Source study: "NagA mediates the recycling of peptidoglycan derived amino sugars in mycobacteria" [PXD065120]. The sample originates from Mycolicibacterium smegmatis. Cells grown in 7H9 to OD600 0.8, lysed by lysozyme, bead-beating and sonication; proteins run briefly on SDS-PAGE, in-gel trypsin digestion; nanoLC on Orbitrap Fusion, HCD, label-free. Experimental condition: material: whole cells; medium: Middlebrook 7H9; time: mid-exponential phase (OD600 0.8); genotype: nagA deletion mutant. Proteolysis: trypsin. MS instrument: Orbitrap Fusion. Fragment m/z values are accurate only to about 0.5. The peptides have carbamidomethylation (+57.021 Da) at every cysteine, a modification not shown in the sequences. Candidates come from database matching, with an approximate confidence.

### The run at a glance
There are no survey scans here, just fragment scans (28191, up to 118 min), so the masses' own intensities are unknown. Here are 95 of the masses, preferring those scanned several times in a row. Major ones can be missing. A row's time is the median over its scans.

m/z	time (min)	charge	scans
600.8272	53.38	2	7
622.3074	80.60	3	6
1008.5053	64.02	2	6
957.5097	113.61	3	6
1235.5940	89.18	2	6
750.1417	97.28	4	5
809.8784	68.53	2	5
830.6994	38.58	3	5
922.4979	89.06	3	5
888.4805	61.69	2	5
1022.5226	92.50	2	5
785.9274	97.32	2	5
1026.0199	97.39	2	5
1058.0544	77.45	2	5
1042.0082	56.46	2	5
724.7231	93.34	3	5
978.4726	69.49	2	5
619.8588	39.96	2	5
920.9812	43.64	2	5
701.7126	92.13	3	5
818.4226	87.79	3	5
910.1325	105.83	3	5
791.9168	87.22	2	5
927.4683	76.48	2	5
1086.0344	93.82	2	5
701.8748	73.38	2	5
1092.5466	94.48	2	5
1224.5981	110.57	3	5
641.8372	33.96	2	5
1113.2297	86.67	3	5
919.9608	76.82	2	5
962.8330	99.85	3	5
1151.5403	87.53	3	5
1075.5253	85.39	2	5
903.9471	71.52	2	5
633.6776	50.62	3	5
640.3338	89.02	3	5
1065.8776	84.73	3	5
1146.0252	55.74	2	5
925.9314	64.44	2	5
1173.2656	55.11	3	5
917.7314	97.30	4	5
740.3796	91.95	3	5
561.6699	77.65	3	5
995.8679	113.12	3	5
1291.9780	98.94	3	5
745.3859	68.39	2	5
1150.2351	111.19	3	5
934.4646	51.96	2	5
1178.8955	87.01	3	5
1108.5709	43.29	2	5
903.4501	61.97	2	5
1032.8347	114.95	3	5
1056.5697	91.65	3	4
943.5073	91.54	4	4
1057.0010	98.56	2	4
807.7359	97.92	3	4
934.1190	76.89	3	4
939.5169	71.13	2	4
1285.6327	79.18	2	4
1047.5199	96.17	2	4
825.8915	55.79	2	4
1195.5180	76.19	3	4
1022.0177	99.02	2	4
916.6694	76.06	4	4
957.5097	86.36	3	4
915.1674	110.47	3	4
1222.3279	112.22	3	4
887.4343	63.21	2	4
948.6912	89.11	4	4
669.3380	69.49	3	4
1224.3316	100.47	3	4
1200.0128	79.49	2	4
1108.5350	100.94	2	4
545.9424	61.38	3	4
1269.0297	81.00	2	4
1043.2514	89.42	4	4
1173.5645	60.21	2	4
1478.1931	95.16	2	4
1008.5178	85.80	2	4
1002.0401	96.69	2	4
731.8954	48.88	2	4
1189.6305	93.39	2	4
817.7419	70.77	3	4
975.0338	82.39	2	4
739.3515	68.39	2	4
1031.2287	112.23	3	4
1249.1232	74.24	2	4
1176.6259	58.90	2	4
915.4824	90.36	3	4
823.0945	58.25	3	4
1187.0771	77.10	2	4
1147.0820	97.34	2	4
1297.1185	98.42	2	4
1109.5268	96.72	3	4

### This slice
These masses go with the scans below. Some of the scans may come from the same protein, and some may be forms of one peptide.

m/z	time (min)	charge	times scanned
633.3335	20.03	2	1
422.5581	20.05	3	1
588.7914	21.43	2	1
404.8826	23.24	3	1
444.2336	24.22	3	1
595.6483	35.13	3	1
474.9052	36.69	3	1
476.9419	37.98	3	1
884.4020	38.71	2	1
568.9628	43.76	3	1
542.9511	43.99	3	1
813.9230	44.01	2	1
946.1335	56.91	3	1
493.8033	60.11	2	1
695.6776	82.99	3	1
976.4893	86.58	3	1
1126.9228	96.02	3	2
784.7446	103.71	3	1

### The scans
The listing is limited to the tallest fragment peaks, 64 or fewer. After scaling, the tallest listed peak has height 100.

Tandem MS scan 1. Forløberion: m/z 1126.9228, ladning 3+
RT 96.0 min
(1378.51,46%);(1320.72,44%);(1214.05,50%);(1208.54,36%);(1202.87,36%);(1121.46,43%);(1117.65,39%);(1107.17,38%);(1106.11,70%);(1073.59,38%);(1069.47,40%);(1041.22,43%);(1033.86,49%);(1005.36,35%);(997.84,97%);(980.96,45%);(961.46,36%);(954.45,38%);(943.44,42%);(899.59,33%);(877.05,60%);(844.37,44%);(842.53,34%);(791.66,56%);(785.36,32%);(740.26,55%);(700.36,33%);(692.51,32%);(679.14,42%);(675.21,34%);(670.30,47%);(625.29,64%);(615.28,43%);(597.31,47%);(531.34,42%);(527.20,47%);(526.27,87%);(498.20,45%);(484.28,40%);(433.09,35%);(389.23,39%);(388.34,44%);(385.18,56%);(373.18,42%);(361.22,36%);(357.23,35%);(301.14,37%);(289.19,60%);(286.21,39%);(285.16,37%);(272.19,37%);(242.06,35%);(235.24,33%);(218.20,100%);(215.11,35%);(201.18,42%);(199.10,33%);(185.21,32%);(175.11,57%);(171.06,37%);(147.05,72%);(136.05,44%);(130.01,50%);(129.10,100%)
Peak labels:
m/z 147.05: y1 +K
m/z 218.20: y2 +A
m/z 289.19: y3 +A
m/z 388.34: y4 +V
m/z 700.36: y8
m/z 675.21: y21³⁺
m/z 1069.47: y22²⁺ +D
m/z 171.06: b2 +IG
m/z 242.06: b3 +A
m/z 526.27: b5 +FH
m/z 625.29: b6 +V
m/z 740.26: b7 +D
m/z 954.45: b9 +TL
m/z 679.14: b13²⁺
m/z 899.59: b18²⁺
m/z 129.10: y1-H2O
Match: IGAFHVDTLSSLDGVDGLVVADERPDAVAAVAAK (99%)
Protein: Myo-inositol 2-dehydrogenase (MSMEI_4532, I7GCM4)

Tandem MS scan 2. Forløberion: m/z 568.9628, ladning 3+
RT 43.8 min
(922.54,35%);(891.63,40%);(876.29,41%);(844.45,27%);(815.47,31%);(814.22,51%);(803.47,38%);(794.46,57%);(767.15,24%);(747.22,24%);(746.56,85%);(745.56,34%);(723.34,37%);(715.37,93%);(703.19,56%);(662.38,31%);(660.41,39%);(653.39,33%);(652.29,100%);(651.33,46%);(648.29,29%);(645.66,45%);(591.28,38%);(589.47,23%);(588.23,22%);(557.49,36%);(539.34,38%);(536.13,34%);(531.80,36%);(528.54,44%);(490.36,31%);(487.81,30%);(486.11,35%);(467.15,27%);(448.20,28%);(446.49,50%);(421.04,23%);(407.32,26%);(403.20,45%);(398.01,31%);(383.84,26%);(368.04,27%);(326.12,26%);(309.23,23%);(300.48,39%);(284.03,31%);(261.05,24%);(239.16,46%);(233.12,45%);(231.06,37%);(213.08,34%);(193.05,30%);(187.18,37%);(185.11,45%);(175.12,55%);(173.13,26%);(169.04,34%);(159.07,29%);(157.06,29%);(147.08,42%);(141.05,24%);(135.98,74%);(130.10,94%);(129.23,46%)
Peak labels:
m/z 147.08: y1 +K
m/z 539.34: y5
m/z 794.46: y8 +AAL
m/z 398.01: y8²⁺
m/z 891.63: y9 +P
m/z 446.49: y9²⁺
m/z 660.41: y13²⁺
m/z 239.16: b2 +HT
m/z 715.37: b6
m/z 814.22: b7 +V
m/z 368.04: b3-H2O
m/z 467.15: b4-H2O
m/z 652.29: y6 or b12²⁺
m/z 723.34: y7 or b14²⁺
Match: HTM[Oxidation]VDDVPAALHAAIK (99%)
Protein: Formiminoglutamate deiminase (hutF, A0QRN5)

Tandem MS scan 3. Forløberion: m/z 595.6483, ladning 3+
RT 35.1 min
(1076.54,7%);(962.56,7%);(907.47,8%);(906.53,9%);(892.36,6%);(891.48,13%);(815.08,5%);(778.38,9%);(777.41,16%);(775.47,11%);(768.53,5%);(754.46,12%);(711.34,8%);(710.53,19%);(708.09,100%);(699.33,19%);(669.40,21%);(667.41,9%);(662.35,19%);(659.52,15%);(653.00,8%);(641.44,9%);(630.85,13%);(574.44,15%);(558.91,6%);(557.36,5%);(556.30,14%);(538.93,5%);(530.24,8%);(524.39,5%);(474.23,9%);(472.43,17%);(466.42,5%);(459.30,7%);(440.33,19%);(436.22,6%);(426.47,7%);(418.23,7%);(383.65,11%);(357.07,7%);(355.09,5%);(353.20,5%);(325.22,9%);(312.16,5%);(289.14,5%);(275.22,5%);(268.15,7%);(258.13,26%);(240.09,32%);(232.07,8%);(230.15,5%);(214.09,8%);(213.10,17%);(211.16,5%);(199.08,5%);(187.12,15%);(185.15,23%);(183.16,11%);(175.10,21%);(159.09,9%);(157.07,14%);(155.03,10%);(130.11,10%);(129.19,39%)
Peak labels:
m/z 175.10: y1 +R
m/z 312.16: y2 +H
m/z 459.30: y3 +F
m/z 530.24: y4 +A
m/z 667.41: y5 +H
m/z 754.46: y6 +S
m/z 891.48: y7 +H
m/z 962.56: y8 +A
m/z 1076.54: y9 +N
m/z 538.93: y9²⁺
m/z 574.44: y10²⁺ +A
m/z 630.85: y11²⁺ +L
m/z 659.52: y12²⁺ +G
m/z 708.09: y13²⁺ +P
m/z 815.08: y15²⁺ +TL
m/z 258.13: b3 +GVT
m/z 240.09: b3-H2O
m/z 353.20: b4-H2O
m/z 129.19: a2
m/z 157.07: b2 or y1-H2O
m/z 892.36: y7 isotope
Match: GVTLPGLANAHSHAFHR (99%)
Protein: Formiminoglutamate deiminase (hutF, A0QRN5)

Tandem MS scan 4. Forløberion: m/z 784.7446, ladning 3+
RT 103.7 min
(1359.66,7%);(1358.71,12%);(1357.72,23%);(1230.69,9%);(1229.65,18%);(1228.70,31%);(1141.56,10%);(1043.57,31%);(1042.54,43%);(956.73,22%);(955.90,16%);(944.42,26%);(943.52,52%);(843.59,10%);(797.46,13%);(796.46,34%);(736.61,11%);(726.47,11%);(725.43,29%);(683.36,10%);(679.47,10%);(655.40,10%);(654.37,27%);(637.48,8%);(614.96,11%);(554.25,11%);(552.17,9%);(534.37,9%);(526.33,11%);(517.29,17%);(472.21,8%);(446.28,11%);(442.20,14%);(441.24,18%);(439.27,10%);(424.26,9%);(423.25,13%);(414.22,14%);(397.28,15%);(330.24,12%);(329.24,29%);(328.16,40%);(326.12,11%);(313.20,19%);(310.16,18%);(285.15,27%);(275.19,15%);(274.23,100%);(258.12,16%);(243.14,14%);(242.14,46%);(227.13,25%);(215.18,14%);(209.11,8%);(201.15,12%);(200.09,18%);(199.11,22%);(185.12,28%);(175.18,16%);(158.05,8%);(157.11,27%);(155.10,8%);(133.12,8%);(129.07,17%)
Peak labels:
m/z 175.18: y1 +R
m/z 274.23: y2 +V
m/z 446.28: y4 +GD
m/z 517.29: y5 +A
m/z 654.37: y6 +H
m/z 328.16: y6²⁺
m/z 725.43: y7 +A
m/z 796.46: y8 +A
m/z 943.52: y9 +F
m/z 472.21: y9²⁺
m/z 1042.54: y10 +V
m/z 1141.56: y11 +V
m/z 1228.70: y12 +S
m/z 614.96: y12²⁺
m/z 1357.72: y13 +E
m/z 679.47: y13²⁺
m/z 955.90: y18²⁺
m/z 185.12: b2 +LA
m/z 242.14: b3 +G
m/z 313.20: b4 +A
m/z 637.48: y6-NH3
m/z 655.40: y6 isotope
m/z 726.47: y7 isotope
m/z 797.46: y8 isotope
m/z 944.42: y9 isotope
m/z 1043.57: y10 isotope
m/z 1229.65: y12 isotope
m/z 1358.71: y13 isotope
Match: LAGAEPETLLESVVFAAHAGDVR (99%)
Protein: Formiminoglutamate deiminase (hutF, A0QRN5)

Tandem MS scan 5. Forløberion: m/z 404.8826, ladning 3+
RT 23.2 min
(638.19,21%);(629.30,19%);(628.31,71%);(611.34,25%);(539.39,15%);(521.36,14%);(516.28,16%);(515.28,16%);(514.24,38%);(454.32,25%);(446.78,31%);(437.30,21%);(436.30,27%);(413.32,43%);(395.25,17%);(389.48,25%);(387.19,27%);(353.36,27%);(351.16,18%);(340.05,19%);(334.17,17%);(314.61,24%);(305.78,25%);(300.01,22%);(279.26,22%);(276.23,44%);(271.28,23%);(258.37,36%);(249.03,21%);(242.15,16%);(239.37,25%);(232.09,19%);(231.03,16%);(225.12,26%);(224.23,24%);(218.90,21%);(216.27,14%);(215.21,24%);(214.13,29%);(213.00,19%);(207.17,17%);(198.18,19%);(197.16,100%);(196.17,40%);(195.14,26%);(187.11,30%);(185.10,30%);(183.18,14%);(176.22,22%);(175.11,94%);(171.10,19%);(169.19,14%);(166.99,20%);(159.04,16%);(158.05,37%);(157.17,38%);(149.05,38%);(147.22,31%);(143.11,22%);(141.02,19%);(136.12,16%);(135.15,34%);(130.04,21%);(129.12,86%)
Peak labels:
m/z 175.11: y1 +R
m/z 276.23: y2 +T
m/z 413.32: y3 +H
m/z 514.24: y4 +T
m/z 628.31: y5 +N
m/z 314.61: y5²⁺
m/z 242.15: b2 +QL
m/z 157.17: y1-H2O
m/z 395.25: y3-H2O
m/z 225.12: b2-NH3
m/z 214.13: a2
m/z 515.28: y4 isotope
m/z 629.30: y5 isotope
Match: QLETLNTHTR (99%)
Protein: Aminotransferase class III (MSMEI_0766, I7G2D5)

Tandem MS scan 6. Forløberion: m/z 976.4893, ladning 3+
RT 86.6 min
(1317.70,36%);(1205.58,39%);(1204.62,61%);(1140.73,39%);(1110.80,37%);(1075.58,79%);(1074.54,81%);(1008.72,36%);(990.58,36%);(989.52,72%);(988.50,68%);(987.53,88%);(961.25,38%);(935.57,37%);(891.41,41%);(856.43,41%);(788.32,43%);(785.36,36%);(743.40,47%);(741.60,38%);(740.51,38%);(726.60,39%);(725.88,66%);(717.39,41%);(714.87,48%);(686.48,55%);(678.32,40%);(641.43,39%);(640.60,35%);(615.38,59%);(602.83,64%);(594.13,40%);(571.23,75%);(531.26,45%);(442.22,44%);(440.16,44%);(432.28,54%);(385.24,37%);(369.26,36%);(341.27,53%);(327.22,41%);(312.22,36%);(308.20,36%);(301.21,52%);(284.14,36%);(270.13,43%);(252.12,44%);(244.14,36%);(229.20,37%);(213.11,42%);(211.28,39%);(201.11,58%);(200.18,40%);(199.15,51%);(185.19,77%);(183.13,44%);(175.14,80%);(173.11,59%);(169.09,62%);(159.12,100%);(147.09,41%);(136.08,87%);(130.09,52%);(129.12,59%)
Peak labels:
m/z 175.14: y1 +R
m/z 432.28: y3 +WA
m/z 987.53: y8
m/z 1074.54: y9 +S
m/z 301.21: b3 +SGR
m/z 1204.62: b12
m/z 602.83: b12²⁺
m/z 1317.70: b13 +L
m/z 743.40: b15²⁺ +PA
m/z 1140.73: b23²⁺
m/z 136.08: Imm-Y
m/z 159.12: Imm-W
m/z 1205.58: b12 isotope
Match: SGRPLEYGAGSELPAPATVSPELTDWAR (90%)
Protein: Rhodanese-like protein (MSMEI_4477, I7GCJ2)

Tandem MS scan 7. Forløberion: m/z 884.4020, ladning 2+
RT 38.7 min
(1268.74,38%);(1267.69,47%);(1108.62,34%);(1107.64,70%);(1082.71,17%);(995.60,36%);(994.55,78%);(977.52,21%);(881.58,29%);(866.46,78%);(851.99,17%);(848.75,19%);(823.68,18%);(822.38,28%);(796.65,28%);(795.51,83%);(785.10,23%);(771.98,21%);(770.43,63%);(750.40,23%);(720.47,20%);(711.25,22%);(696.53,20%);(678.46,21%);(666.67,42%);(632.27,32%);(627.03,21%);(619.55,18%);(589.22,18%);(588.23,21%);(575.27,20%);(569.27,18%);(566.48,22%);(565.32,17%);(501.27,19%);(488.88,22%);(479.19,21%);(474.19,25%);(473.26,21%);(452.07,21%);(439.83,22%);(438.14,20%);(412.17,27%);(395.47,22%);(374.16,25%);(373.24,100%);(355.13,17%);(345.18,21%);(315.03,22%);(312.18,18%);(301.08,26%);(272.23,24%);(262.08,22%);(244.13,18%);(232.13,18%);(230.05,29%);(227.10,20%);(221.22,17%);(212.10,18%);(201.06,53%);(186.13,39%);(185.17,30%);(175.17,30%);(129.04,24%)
Peak labels:
m/z 175.17: y1 +R
m/z 373.24: y3 +PT
m/z 474.19: y4 +T
m/z 575.27: y5 +T
m/z 632.27: y6 +G
m/z 795.51: y7 +Y
m/z 866.46: y8 +A
m/z 994.55: y9 +Q
m/z 1107.64: y10 +L
m/z 1267.69: y11 +C
m/z 201.06: b2 +AE
m/z 315.03: b3 +N
m/z 501.27: b5 +DA
m/z 977.52: y9-NH3
m/z 412.17: b4-H2O
m/z 473.26: a5
m/z 374.16: y3 isotope
m/z 796.65: y7 isotope
m/z 995.60: y9 isotope
m/z 1108.62: y10 isotope
m/z 1268.74: y11 isotope
Match: AENDACLQAYGTTPTR (99%)
Protein: Formiminoglutamate deiminase (hutF, A0QRN5)

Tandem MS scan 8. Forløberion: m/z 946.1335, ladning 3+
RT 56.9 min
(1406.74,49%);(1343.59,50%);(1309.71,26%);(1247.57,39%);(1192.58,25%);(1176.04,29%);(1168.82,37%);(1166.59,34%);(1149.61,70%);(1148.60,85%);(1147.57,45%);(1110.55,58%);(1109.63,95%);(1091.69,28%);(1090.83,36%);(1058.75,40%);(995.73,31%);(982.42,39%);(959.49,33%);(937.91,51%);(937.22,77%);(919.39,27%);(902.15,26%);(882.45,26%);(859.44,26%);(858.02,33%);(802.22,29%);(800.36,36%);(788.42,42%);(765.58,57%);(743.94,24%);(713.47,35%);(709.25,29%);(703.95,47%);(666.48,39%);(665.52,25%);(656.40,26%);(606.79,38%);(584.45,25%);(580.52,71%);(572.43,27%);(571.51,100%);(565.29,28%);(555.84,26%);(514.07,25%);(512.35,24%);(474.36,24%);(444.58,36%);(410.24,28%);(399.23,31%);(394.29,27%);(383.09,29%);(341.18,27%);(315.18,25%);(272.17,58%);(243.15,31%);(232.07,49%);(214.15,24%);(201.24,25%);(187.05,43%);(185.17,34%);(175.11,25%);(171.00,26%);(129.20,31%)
Peak labels:
m/z 175.11: y1 +R
m/z 565.29: y5
m/z 666.48: y6 +T
m/z 765.58: y7 +V
m/z 995.73: y9 +ET
m/z 1109.63: y11 +GG
m/z 1309.71: y13 +SI
m/z 1406.74: y14 +P
m/z 703.95: y14²⁺
m/z 1147.57: y23²⁺
m/z 1176.04: y24²⁺ +G
m/z 187.05: b2 +DA
m/z 959.49: b9
m/z 580.52: b11²⁺ +VT
m/z 1343.59: b13 +AI
m/z 394.29: y3-NH3
m/z 1110.55: y11 isotope
Match: DAYHGNTEAVTAISPSIGGETVTGPHVR (99%)
Protein: Aminotransferase class III (MSMEI_0766, I7G2D5)

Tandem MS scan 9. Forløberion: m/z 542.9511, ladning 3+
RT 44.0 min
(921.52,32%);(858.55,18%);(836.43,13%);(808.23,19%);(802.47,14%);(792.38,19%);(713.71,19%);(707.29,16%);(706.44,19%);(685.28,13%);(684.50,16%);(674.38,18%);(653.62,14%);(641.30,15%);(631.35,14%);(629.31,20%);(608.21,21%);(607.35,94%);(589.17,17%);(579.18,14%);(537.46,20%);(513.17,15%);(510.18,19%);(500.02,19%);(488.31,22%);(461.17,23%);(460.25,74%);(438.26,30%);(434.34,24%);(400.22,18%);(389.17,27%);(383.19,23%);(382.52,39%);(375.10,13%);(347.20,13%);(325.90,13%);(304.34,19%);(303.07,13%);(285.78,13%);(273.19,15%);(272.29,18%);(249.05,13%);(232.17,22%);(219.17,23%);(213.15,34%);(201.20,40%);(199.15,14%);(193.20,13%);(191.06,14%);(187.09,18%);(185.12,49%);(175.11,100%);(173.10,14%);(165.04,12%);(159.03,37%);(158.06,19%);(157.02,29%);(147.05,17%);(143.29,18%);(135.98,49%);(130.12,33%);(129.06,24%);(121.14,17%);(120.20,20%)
Peak labels:
m/z 175.11: y1 +R
m/z 389.17: y3 +VD
m/z 460.25: y4 +A
m/z 607.35: y5 +F
m/z 304.34: y5²⁺
m/z 706.44: y6 +V
m/z 500.02: y8²⁺ +YE
m/z 653.62: y11²⁺ +HLG
m/z 185.12: b2 +IA
m/z 629.31: b6
m/z 792.38: b7 +Y
m/z 921.52: b8 +E
m/z 120.20: Imm-F
m/z 135.98: Imm-Y
m/z 461.17: y4 isotope
m/z 608.21: y5 isotope
Match: IAHHLGYEVFAVDR (99%)
Protein: Alcohol dehydrogenase GroES-like protein (MSMEI_6438, I7GGK5)

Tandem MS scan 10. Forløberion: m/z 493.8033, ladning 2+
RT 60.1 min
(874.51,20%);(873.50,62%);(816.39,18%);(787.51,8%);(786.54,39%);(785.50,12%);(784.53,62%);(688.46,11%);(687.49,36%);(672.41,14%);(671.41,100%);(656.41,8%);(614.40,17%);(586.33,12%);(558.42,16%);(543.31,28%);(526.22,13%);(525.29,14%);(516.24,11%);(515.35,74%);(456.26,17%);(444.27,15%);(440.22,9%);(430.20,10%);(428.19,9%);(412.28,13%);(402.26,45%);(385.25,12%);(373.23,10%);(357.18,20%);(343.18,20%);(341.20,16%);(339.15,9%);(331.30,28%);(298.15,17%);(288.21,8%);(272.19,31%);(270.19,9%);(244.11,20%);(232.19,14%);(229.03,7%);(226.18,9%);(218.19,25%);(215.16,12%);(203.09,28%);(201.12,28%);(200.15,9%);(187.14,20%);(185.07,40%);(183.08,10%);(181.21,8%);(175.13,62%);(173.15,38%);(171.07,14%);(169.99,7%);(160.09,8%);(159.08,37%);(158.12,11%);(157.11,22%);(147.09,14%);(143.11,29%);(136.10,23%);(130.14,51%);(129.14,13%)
Peak labels:
m/z 232.19: y2 +GR
m/z 402.26: y4 +GL
m/z 515.35: y5 +I
m/z 614.40: y6 +V
m/z 671.41: y7 +G
m/z 784.53: y8 +L
m/z 203.09: b2 +TT
m/z 373.23: b4 +LG
m/z 157.11: y1-H2O
m/z 215.16: y2-NH3
m/z 385.25: y4-NH3
m/z 185.07: b2-H2O
m/z 298.15: b3-H2O
m/z 288.21: a3
m/z 175.13: y1 or a2
m/z 516.24: y5 isotope
m/z 672.41: y7 isotope
m/z 785.50: y8 isotope
Match: TTLGVIGLGR (99%)
Protein: Myo-inositol 2-dehydrogenase (MSMEI_4532, I7GCM4)

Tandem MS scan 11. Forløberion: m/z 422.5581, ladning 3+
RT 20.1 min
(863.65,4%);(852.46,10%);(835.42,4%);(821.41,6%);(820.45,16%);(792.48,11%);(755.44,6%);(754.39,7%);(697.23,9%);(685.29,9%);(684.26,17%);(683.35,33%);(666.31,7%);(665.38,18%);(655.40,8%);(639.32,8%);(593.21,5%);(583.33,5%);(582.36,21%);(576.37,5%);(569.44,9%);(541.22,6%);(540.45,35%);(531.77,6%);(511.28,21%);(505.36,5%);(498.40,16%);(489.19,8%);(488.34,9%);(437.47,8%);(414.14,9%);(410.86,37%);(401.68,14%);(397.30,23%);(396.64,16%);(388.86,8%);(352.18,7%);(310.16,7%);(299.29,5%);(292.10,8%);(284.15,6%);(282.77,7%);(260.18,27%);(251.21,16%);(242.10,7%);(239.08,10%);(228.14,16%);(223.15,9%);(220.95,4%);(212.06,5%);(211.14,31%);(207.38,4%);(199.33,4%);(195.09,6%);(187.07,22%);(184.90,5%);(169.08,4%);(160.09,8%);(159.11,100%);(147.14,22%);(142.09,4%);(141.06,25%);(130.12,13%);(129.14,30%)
Peak labels:
m/z 147.14: y1 +K
m/z 260.18: y2 +L
m/z 397.30: y3 +H
m/z 498.40: y4 +T
m/z 569.44: y5 +A
m/z 852.46: y8 +PAD
m/z 540.45: y10²⁺ +AR
m/z 187.07: b2 +DA
m/z 414.14: b4 +AR
m/z 511.28: b5 +P
m/z 582.36: b6 +A
m/z 697.23: b7 +D
m/z 129.14: y1-H2O
m/z 835.42: y8-NH3
m/z 169.08: b2-H2O
m/z 159.11: a2
m/z 583.33: b6 isotope
Match: DAARPADATHLK (99%)
Protein: Formiminoglutamate deiminase (hutF, A0QRN5)

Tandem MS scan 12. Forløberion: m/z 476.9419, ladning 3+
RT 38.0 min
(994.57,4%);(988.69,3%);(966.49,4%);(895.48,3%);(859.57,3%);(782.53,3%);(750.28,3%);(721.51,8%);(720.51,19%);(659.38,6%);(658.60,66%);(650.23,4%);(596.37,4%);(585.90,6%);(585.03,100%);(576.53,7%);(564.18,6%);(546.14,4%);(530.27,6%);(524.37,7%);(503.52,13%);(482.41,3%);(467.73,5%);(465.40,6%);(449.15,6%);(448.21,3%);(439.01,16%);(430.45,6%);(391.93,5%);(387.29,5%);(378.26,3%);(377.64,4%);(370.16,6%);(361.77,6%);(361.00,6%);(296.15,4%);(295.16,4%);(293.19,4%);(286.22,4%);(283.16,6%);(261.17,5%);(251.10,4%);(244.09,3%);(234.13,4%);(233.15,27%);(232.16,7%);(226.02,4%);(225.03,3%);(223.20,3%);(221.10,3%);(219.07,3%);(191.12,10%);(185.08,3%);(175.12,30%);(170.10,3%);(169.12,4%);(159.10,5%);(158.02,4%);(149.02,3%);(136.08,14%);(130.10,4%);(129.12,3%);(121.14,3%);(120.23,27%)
Peak labels:
m/z 175.12: y1 +R
m/z 387.29: y3 +LV
m/z 524.37: y4 +H
m/z 720.51: y6 +PV
m/z 361.00: y6²⁺
m/z 439.01: y7²⁺ +R
m/z 503.52: y8²⁺ +E
m/z 585.03: y9²⁺ +Y
m/z 658.60: y10²⁺ +F
m/z 261.17: b2 +LF
m/z 233.15: a2
m/z 120.23: Imm-F
m/z 136.08: Imm-Y
m/z 721.51: y6 isotope
Match: LFYERPVHLVR (99%)
Protein: Aminotransferase class III (MSMEI_0766, I7G2D5)

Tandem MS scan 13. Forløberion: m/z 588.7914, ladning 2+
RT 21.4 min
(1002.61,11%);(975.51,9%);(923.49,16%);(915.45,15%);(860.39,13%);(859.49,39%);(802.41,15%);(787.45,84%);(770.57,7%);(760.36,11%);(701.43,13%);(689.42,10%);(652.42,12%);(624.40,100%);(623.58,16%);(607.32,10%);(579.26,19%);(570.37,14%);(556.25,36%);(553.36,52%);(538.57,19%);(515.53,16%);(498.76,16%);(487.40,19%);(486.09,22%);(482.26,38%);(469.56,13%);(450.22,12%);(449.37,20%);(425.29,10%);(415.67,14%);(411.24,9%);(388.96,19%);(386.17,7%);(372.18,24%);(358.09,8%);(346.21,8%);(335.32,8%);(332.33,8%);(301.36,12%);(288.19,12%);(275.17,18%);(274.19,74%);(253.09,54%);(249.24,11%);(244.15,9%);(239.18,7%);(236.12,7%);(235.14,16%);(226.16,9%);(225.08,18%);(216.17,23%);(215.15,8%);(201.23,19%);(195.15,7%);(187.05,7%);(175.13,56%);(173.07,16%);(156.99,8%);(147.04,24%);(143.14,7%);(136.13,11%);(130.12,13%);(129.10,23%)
Peak labels:
m/z 288.19: y2 +LR
m/z 425.29: y3 +H
m/z 482.26: y4 +G
m/z 553.36: y5 +A
m/z 624.40: y6 +A
m/z 787.45: y7 +Y
m/z 915.45: y8 +Q
m/z 1002.61: y9 +S
m/z 770.57: y7-NH3
m/z 244.15: b3-H2O
m/z 372.18: b4-H2O
m/z 147.04: a2
m/z 175.13: y1 or b2
m/z 607.32: b6-NH3 or y6-NH3
m/z 136.13: Imm-Y
Match: SSSQYAAGHLR (99%)
Protein: Rhodanese-like protein (MSMEI_4477, I7GCJ2)

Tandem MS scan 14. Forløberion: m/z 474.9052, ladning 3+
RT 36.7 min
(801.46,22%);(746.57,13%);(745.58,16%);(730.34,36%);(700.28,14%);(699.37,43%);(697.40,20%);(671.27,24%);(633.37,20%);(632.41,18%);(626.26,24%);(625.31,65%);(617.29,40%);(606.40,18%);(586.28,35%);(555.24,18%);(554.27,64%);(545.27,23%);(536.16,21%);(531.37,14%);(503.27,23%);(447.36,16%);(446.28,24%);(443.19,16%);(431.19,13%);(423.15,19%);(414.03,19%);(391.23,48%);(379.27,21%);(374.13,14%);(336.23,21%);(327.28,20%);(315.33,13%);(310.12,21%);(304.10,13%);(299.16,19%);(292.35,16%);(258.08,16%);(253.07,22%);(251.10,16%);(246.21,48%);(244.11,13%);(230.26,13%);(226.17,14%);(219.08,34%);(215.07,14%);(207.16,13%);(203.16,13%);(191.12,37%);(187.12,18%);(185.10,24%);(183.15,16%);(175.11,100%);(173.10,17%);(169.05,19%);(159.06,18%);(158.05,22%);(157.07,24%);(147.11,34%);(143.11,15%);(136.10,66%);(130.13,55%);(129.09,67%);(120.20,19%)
Peak labels:
m/z 175.11: y1 +R
m/z 304.10: y2 +E
m/z 391.23: y3 +S
m/z 554.27: y4 +Y
m/z 625.31: y5 +A
m/z 586.28: b5
m/z 699.37: b6 +I
m/z 374.13: y3-NH3
m/z 136.10: Imm-Y
m/z 555.24: y4 isotope
m/z 626.26: y5 isotope
m/z 700.28: b6 isotope
Match: YLHDGIVAYSER (99%)
Protein: Aminotransferase class III (MSMEI_0766, I7G2D5)

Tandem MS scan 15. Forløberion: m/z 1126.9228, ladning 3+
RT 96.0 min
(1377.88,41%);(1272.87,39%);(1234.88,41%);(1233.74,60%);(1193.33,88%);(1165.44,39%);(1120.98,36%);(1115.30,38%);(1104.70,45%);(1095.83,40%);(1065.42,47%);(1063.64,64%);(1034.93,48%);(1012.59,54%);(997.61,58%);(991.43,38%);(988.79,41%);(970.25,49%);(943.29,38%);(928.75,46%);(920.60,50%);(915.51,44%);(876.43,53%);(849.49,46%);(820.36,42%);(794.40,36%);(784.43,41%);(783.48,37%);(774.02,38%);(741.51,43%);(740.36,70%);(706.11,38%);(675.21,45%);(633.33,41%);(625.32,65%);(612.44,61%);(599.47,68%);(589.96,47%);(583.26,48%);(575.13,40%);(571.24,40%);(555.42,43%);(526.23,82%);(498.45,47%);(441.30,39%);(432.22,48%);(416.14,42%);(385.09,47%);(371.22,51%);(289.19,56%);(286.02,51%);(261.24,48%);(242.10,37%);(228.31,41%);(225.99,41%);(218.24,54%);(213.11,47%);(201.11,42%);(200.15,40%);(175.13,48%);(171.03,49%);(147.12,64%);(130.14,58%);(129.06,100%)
The same precursor as scan 1 and at about the same time. Recurring here: that scan's b2, b3, b5, b6, b7, y1, y2 and y3.
Peak labels:
m/z 147.12: y1 +K
m/z 218.24: y2 +A
m/z 289.19: y3 +A
m/z 876.43: y18²⁺
m/z 1377.88: y28²⁺
m/z 171.03: b2 +IG
m/z 242.10: b3 +A
m/z 526.23: b5 +FH
m/z 625.32: b6 +V
m/z 740.36: b7 +D
m/z 129.06: y1-H2O
m/z 200.15: y2-H2O
m/z 441.30: y5-H2O
m/z 1120.98: prec-H2O³⁺
m/z 741.51: b7 isotope
Match: IGAFHVDTLSSLDGVDGLVVADERPDAVAAVAAK (90%)
Protein: Myo-inositol 2-dehydrogenase (MSMEI_4532, I7GCM4)

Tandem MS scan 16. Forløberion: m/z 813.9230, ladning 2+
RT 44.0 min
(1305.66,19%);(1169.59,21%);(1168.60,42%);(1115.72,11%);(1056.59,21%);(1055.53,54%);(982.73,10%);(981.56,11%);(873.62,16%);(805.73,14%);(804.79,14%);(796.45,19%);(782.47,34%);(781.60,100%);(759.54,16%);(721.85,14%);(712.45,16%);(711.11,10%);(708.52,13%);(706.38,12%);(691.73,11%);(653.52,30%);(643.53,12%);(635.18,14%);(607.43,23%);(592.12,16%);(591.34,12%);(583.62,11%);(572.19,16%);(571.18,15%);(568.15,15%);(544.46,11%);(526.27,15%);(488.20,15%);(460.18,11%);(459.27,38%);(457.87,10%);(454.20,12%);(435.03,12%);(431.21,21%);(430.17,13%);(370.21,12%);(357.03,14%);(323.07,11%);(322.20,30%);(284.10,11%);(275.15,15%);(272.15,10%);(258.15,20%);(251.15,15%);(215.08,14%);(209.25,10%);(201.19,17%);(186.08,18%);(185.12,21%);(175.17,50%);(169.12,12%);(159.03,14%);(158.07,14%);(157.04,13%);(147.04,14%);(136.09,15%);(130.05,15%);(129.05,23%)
Same neutral mass as scan 9, in a different charge state and at about the same time. Shared peaks include scan 9's b2, y1, y5, y6 and y11²⁺.
Peak labels:
m/z 175.17: y1 +R
m/z 607.43: y5
m/z 706.38: y6 +V
m/z 1055.53: y9 +GYE
m/z 1168.60: y10 +L
m/z 1305.66: y11 +H
m/z 653.52: y11²⁺
m/z 721.85: y12²⁺ +H
m/z 185.12: b2 +IA
m/z 322.20: b3 +H
m/z 459.27: b4 +H
m/z 572.19: b5 +L
m/z 158.07: y1-NH3
m/z 272.15: y2-H2O
m/z 431.21: a4
m/z 157.04: y1-H2O or a2
m/z 804.79: prec-H2O²⁺
m/z 136.09: Imm-Y
m/z 1056.59: y9 isotope
m/z 1169.59: y10 isotope
Match: IAHHLGYEVFAVDR (99%)
Protein: Alcohol dehydrogenase GroES-like protein (MSMEI_6438, I7GGK5)

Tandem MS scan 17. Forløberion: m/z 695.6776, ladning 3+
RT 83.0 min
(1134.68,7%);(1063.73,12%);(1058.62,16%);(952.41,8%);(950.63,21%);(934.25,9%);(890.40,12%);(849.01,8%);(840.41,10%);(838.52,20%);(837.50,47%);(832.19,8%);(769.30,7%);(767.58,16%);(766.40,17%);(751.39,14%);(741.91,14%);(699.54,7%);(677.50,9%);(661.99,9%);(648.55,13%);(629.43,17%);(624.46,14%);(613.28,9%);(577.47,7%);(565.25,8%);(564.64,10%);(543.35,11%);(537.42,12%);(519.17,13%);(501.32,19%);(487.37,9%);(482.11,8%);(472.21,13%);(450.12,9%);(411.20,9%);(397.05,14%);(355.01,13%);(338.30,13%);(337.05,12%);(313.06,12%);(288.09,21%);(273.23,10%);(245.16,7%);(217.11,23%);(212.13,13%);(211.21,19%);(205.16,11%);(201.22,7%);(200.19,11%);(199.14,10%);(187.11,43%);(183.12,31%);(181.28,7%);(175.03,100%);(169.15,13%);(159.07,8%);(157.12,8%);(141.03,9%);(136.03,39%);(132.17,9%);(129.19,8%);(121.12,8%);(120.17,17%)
Peak labels:
m/z 175.03: y1 +R
m/z 288.09: y2 +I
m/z 487.37: y5 +AAG
m/z 624.46: y6 +H
m/z 766.40: y8 +AA
m/z 837.50: y9 +A
m/z 950.63: y10 +I
m/z 1063.73: y11 +L
m/z 1134.68: y12 +A
m/z 157.12: y1-H2O
m/z 952.41: y20-H2O²⁺
m/z 934.25: b9-NH3
m/z 890.40: b19-H2O²⁺
m/z 136.03: Imm-Y
m/z 838.52: y9 isotope
Match: YDDPNAM[Oxidation]GAALIAAAHAAGIR (90%)
Protein: Formiminoglutamate deiminase (hutF, A0QRN5)

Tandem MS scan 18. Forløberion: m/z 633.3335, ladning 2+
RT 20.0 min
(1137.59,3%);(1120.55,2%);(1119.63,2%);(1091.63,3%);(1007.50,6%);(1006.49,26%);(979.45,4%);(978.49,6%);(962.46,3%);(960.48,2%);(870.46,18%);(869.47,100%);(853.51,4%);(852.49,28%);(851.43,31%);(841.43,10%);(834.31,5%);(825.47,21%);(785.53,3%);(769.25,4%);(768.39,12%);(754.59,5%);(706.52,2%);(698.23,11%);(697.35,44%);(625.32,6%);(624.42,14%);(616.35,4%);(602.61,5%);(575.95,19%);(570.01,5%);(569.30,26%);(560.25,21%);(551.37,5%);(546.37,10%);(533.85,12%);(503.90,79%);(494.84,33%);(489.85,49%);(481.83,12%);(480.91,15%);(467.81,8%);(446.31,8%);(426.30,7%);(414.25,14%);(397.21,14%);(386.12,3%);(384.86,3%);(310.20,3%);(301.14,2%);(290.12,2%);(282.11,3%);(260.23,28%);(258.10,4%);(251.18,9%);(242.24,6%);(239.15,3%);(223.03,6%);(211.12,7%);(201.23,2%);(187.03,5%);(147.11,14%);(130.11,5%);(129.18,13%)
The same neutral mass as scan 11, at another charge and at about the same time. The peaks in common include scan 11's b2, b4, b7, y1, y2, y5 and y8.
Peak labels:
m/z 147.11: y1 +K
m/z 260.23: y2 +L
m/z 569.30: y5 +ATH
m/z 852.49: y8 +PAD
m/z 575.95: y11²⁺ +AAR
m/z 187.03: b2 +DA
m/z 258.10: b3 +A
m/z 414.25: b4 +R
m/z 697.35: b7 +PAD
m/z 768.39: b8 +A
m/z 869.47: b9 +T
m/z 1006.49: b10 +H
m/z 503.90: b10²⁺
m/z 1119.63: b11 +L
m/z 560.25: b11²⁺
m/z 129.18: y1-H2O
m/z 242.24: y2-H2O
m/z 551.37: y5-H2O
m/z 851.43: b9-H2O
m/z 494.84: b10-H2O²⁺
m/z 841.43: a9
m/z 978.49: a10
m/z 1091.63: a11
m/z 397.21: b4-NH3 or y3
m/z 624.42: prec-H2O²⁺
m/z 698.23: b7 isotope
m/z 769.25: b8 isotope
m/z 853.51: y8 isotope
m/z 870.46: b9 isotope
m/z 1007.50: b10 isotope
Match: DAARPADATHLK (99%)
Protein: Formiminoglutamate deiminase (hutF, A0QRN5)

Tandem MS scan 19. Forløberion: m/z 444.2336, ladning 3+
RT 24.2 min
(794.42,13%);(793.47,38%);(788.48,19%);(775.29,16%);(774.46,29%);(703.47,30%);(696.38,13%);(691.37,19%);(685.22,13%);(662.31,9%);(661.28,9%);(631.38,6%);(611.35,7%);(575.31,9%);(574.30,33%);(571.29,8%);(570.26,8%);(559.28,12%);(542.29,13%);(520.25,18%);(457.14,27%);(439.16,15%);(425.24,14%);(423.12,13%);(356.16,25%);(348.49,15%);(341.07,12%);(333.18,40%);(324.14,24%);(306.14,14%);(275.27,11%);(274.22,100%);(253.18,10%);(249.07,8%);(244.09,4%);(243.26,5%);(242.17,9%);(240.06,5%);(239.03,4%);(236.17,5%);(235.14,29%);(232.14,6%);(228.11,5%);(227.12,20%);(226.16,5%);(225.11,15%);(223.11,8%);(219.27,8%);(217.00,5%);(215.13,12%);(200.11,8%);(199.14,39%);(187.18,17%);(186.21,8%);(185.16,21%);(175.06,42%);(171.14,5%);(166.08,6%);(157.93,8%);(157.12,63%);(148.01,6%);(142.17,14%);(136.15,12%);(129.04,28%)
Peak labels:
m/z 175.06: y1 +R
m/z 274.22: y2 +V
m/z 559.28: y5 +IGD
m/z 696.38: y6 +H
m/z 793.47: y7 +P
m/z 215.13: b2 +IT
m/z 157.12: y1-H2O
m/z 542.29: y5-NH3
m/z 187.18: a2
m/z 520.25: b5-H2O or b10-H2O²⁺
m/z 794.42: y7 isotope
Match: ITADHPHIGDVR (60%)
Protein: Aminotransferase class III (MSMEI_0766, I7G2D5), if the peptide is right

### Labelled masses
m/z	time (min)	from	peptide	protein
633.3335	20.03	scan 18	DAARPADATHLK	hutF
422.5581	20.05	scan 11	DAARPADATHLK	hutF
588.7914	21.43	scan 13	SSSQYAAGHLR	Rhodanese-like protein (I7GCJ2)
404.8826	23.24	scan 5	QLETLNTHTR	Aminotransferase class III (I7G2D5)
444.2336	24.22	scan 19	ITADHPHIGDVR (uncertain)	Aminotransferase class III (I7G2D5), if the peptide is right
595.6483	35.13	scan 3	GVTLPGLANAHSHAFHR	hutF
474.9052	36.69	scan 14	YLHDGIVAYSER	Aminotransferase class III (I7G2D5)
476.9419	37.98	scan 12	LFYERPVHLVR	Aminotransferase class III (I7G2D5)
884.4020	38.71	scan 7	AENDACLQAYGTTPTR	hutF
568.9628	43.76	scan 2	HTM[Oxidation]VDDVPAALHAAIK	hutF
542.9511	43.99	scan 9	IAHHLGYEVFAVDR	Alcohol dehydrogenase GroES-like protein (I7GGK5)
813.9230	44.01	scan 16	IAHHLGYEVFAVDR	Alcohol dehydrogenase GroES-like protein (I7GGK5)
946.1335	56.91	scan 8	DAYHGNTEAVTAISPSIGGETVTGPHVR	Aminotransferase class III (I7G2D5)
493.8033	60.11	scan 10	TTLGVIGLGR	Myo-inositol 2-dehydrogenase (I7GCM4)
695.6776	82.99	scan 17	YDDPNAM[Oxidation]GAALIAAAHAAGIR	hutF
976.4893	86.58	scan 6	SGRPLEYGAGSELPAPATVSPELTDWAR	Rhodanese-like protein (I7GCJ2)
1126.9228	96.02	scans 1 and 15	IGAFHVDTLSSLDGVDGLVVADERPDAVAAVAAK	Myo-inositol 2-dehydrogenase (I7GCM4)
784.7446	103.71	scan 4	LAGAEPETLLESVVFAAHAGDVR	hutF

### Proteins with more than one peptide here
- Scans 1, 10 and 15: 2 peptides of Myo-inositol 2-dehydrogenase (MSMEI_4532, I7GCM4). These scans cover residues 2-45 of its 335 residues.
- Scans 2, 3, 4, 7, 11, 17 and 18: 6 peptides of Formiminoglutamate deiminase (hutF, A0QRN5). These scans cover residues 35-63, 129-149, 234-249, 387-409 and 424-439 of its 443 residues.
- Scans 5, 8, 12 and 14: 4 peptides of Aminotransferase class III (MSMEI_0766, I7G2D5). These scans cover residues 39-49, 87-108 and 151-178 of its 440 residues. Scan 19 may belong here too.
- Scans 6 and 13: 2 peptides of Rhodanese-like protein (MSMEI_4477, I7GCJ2). These scans cover residues 225-252 and 395-405 of its 518 residues.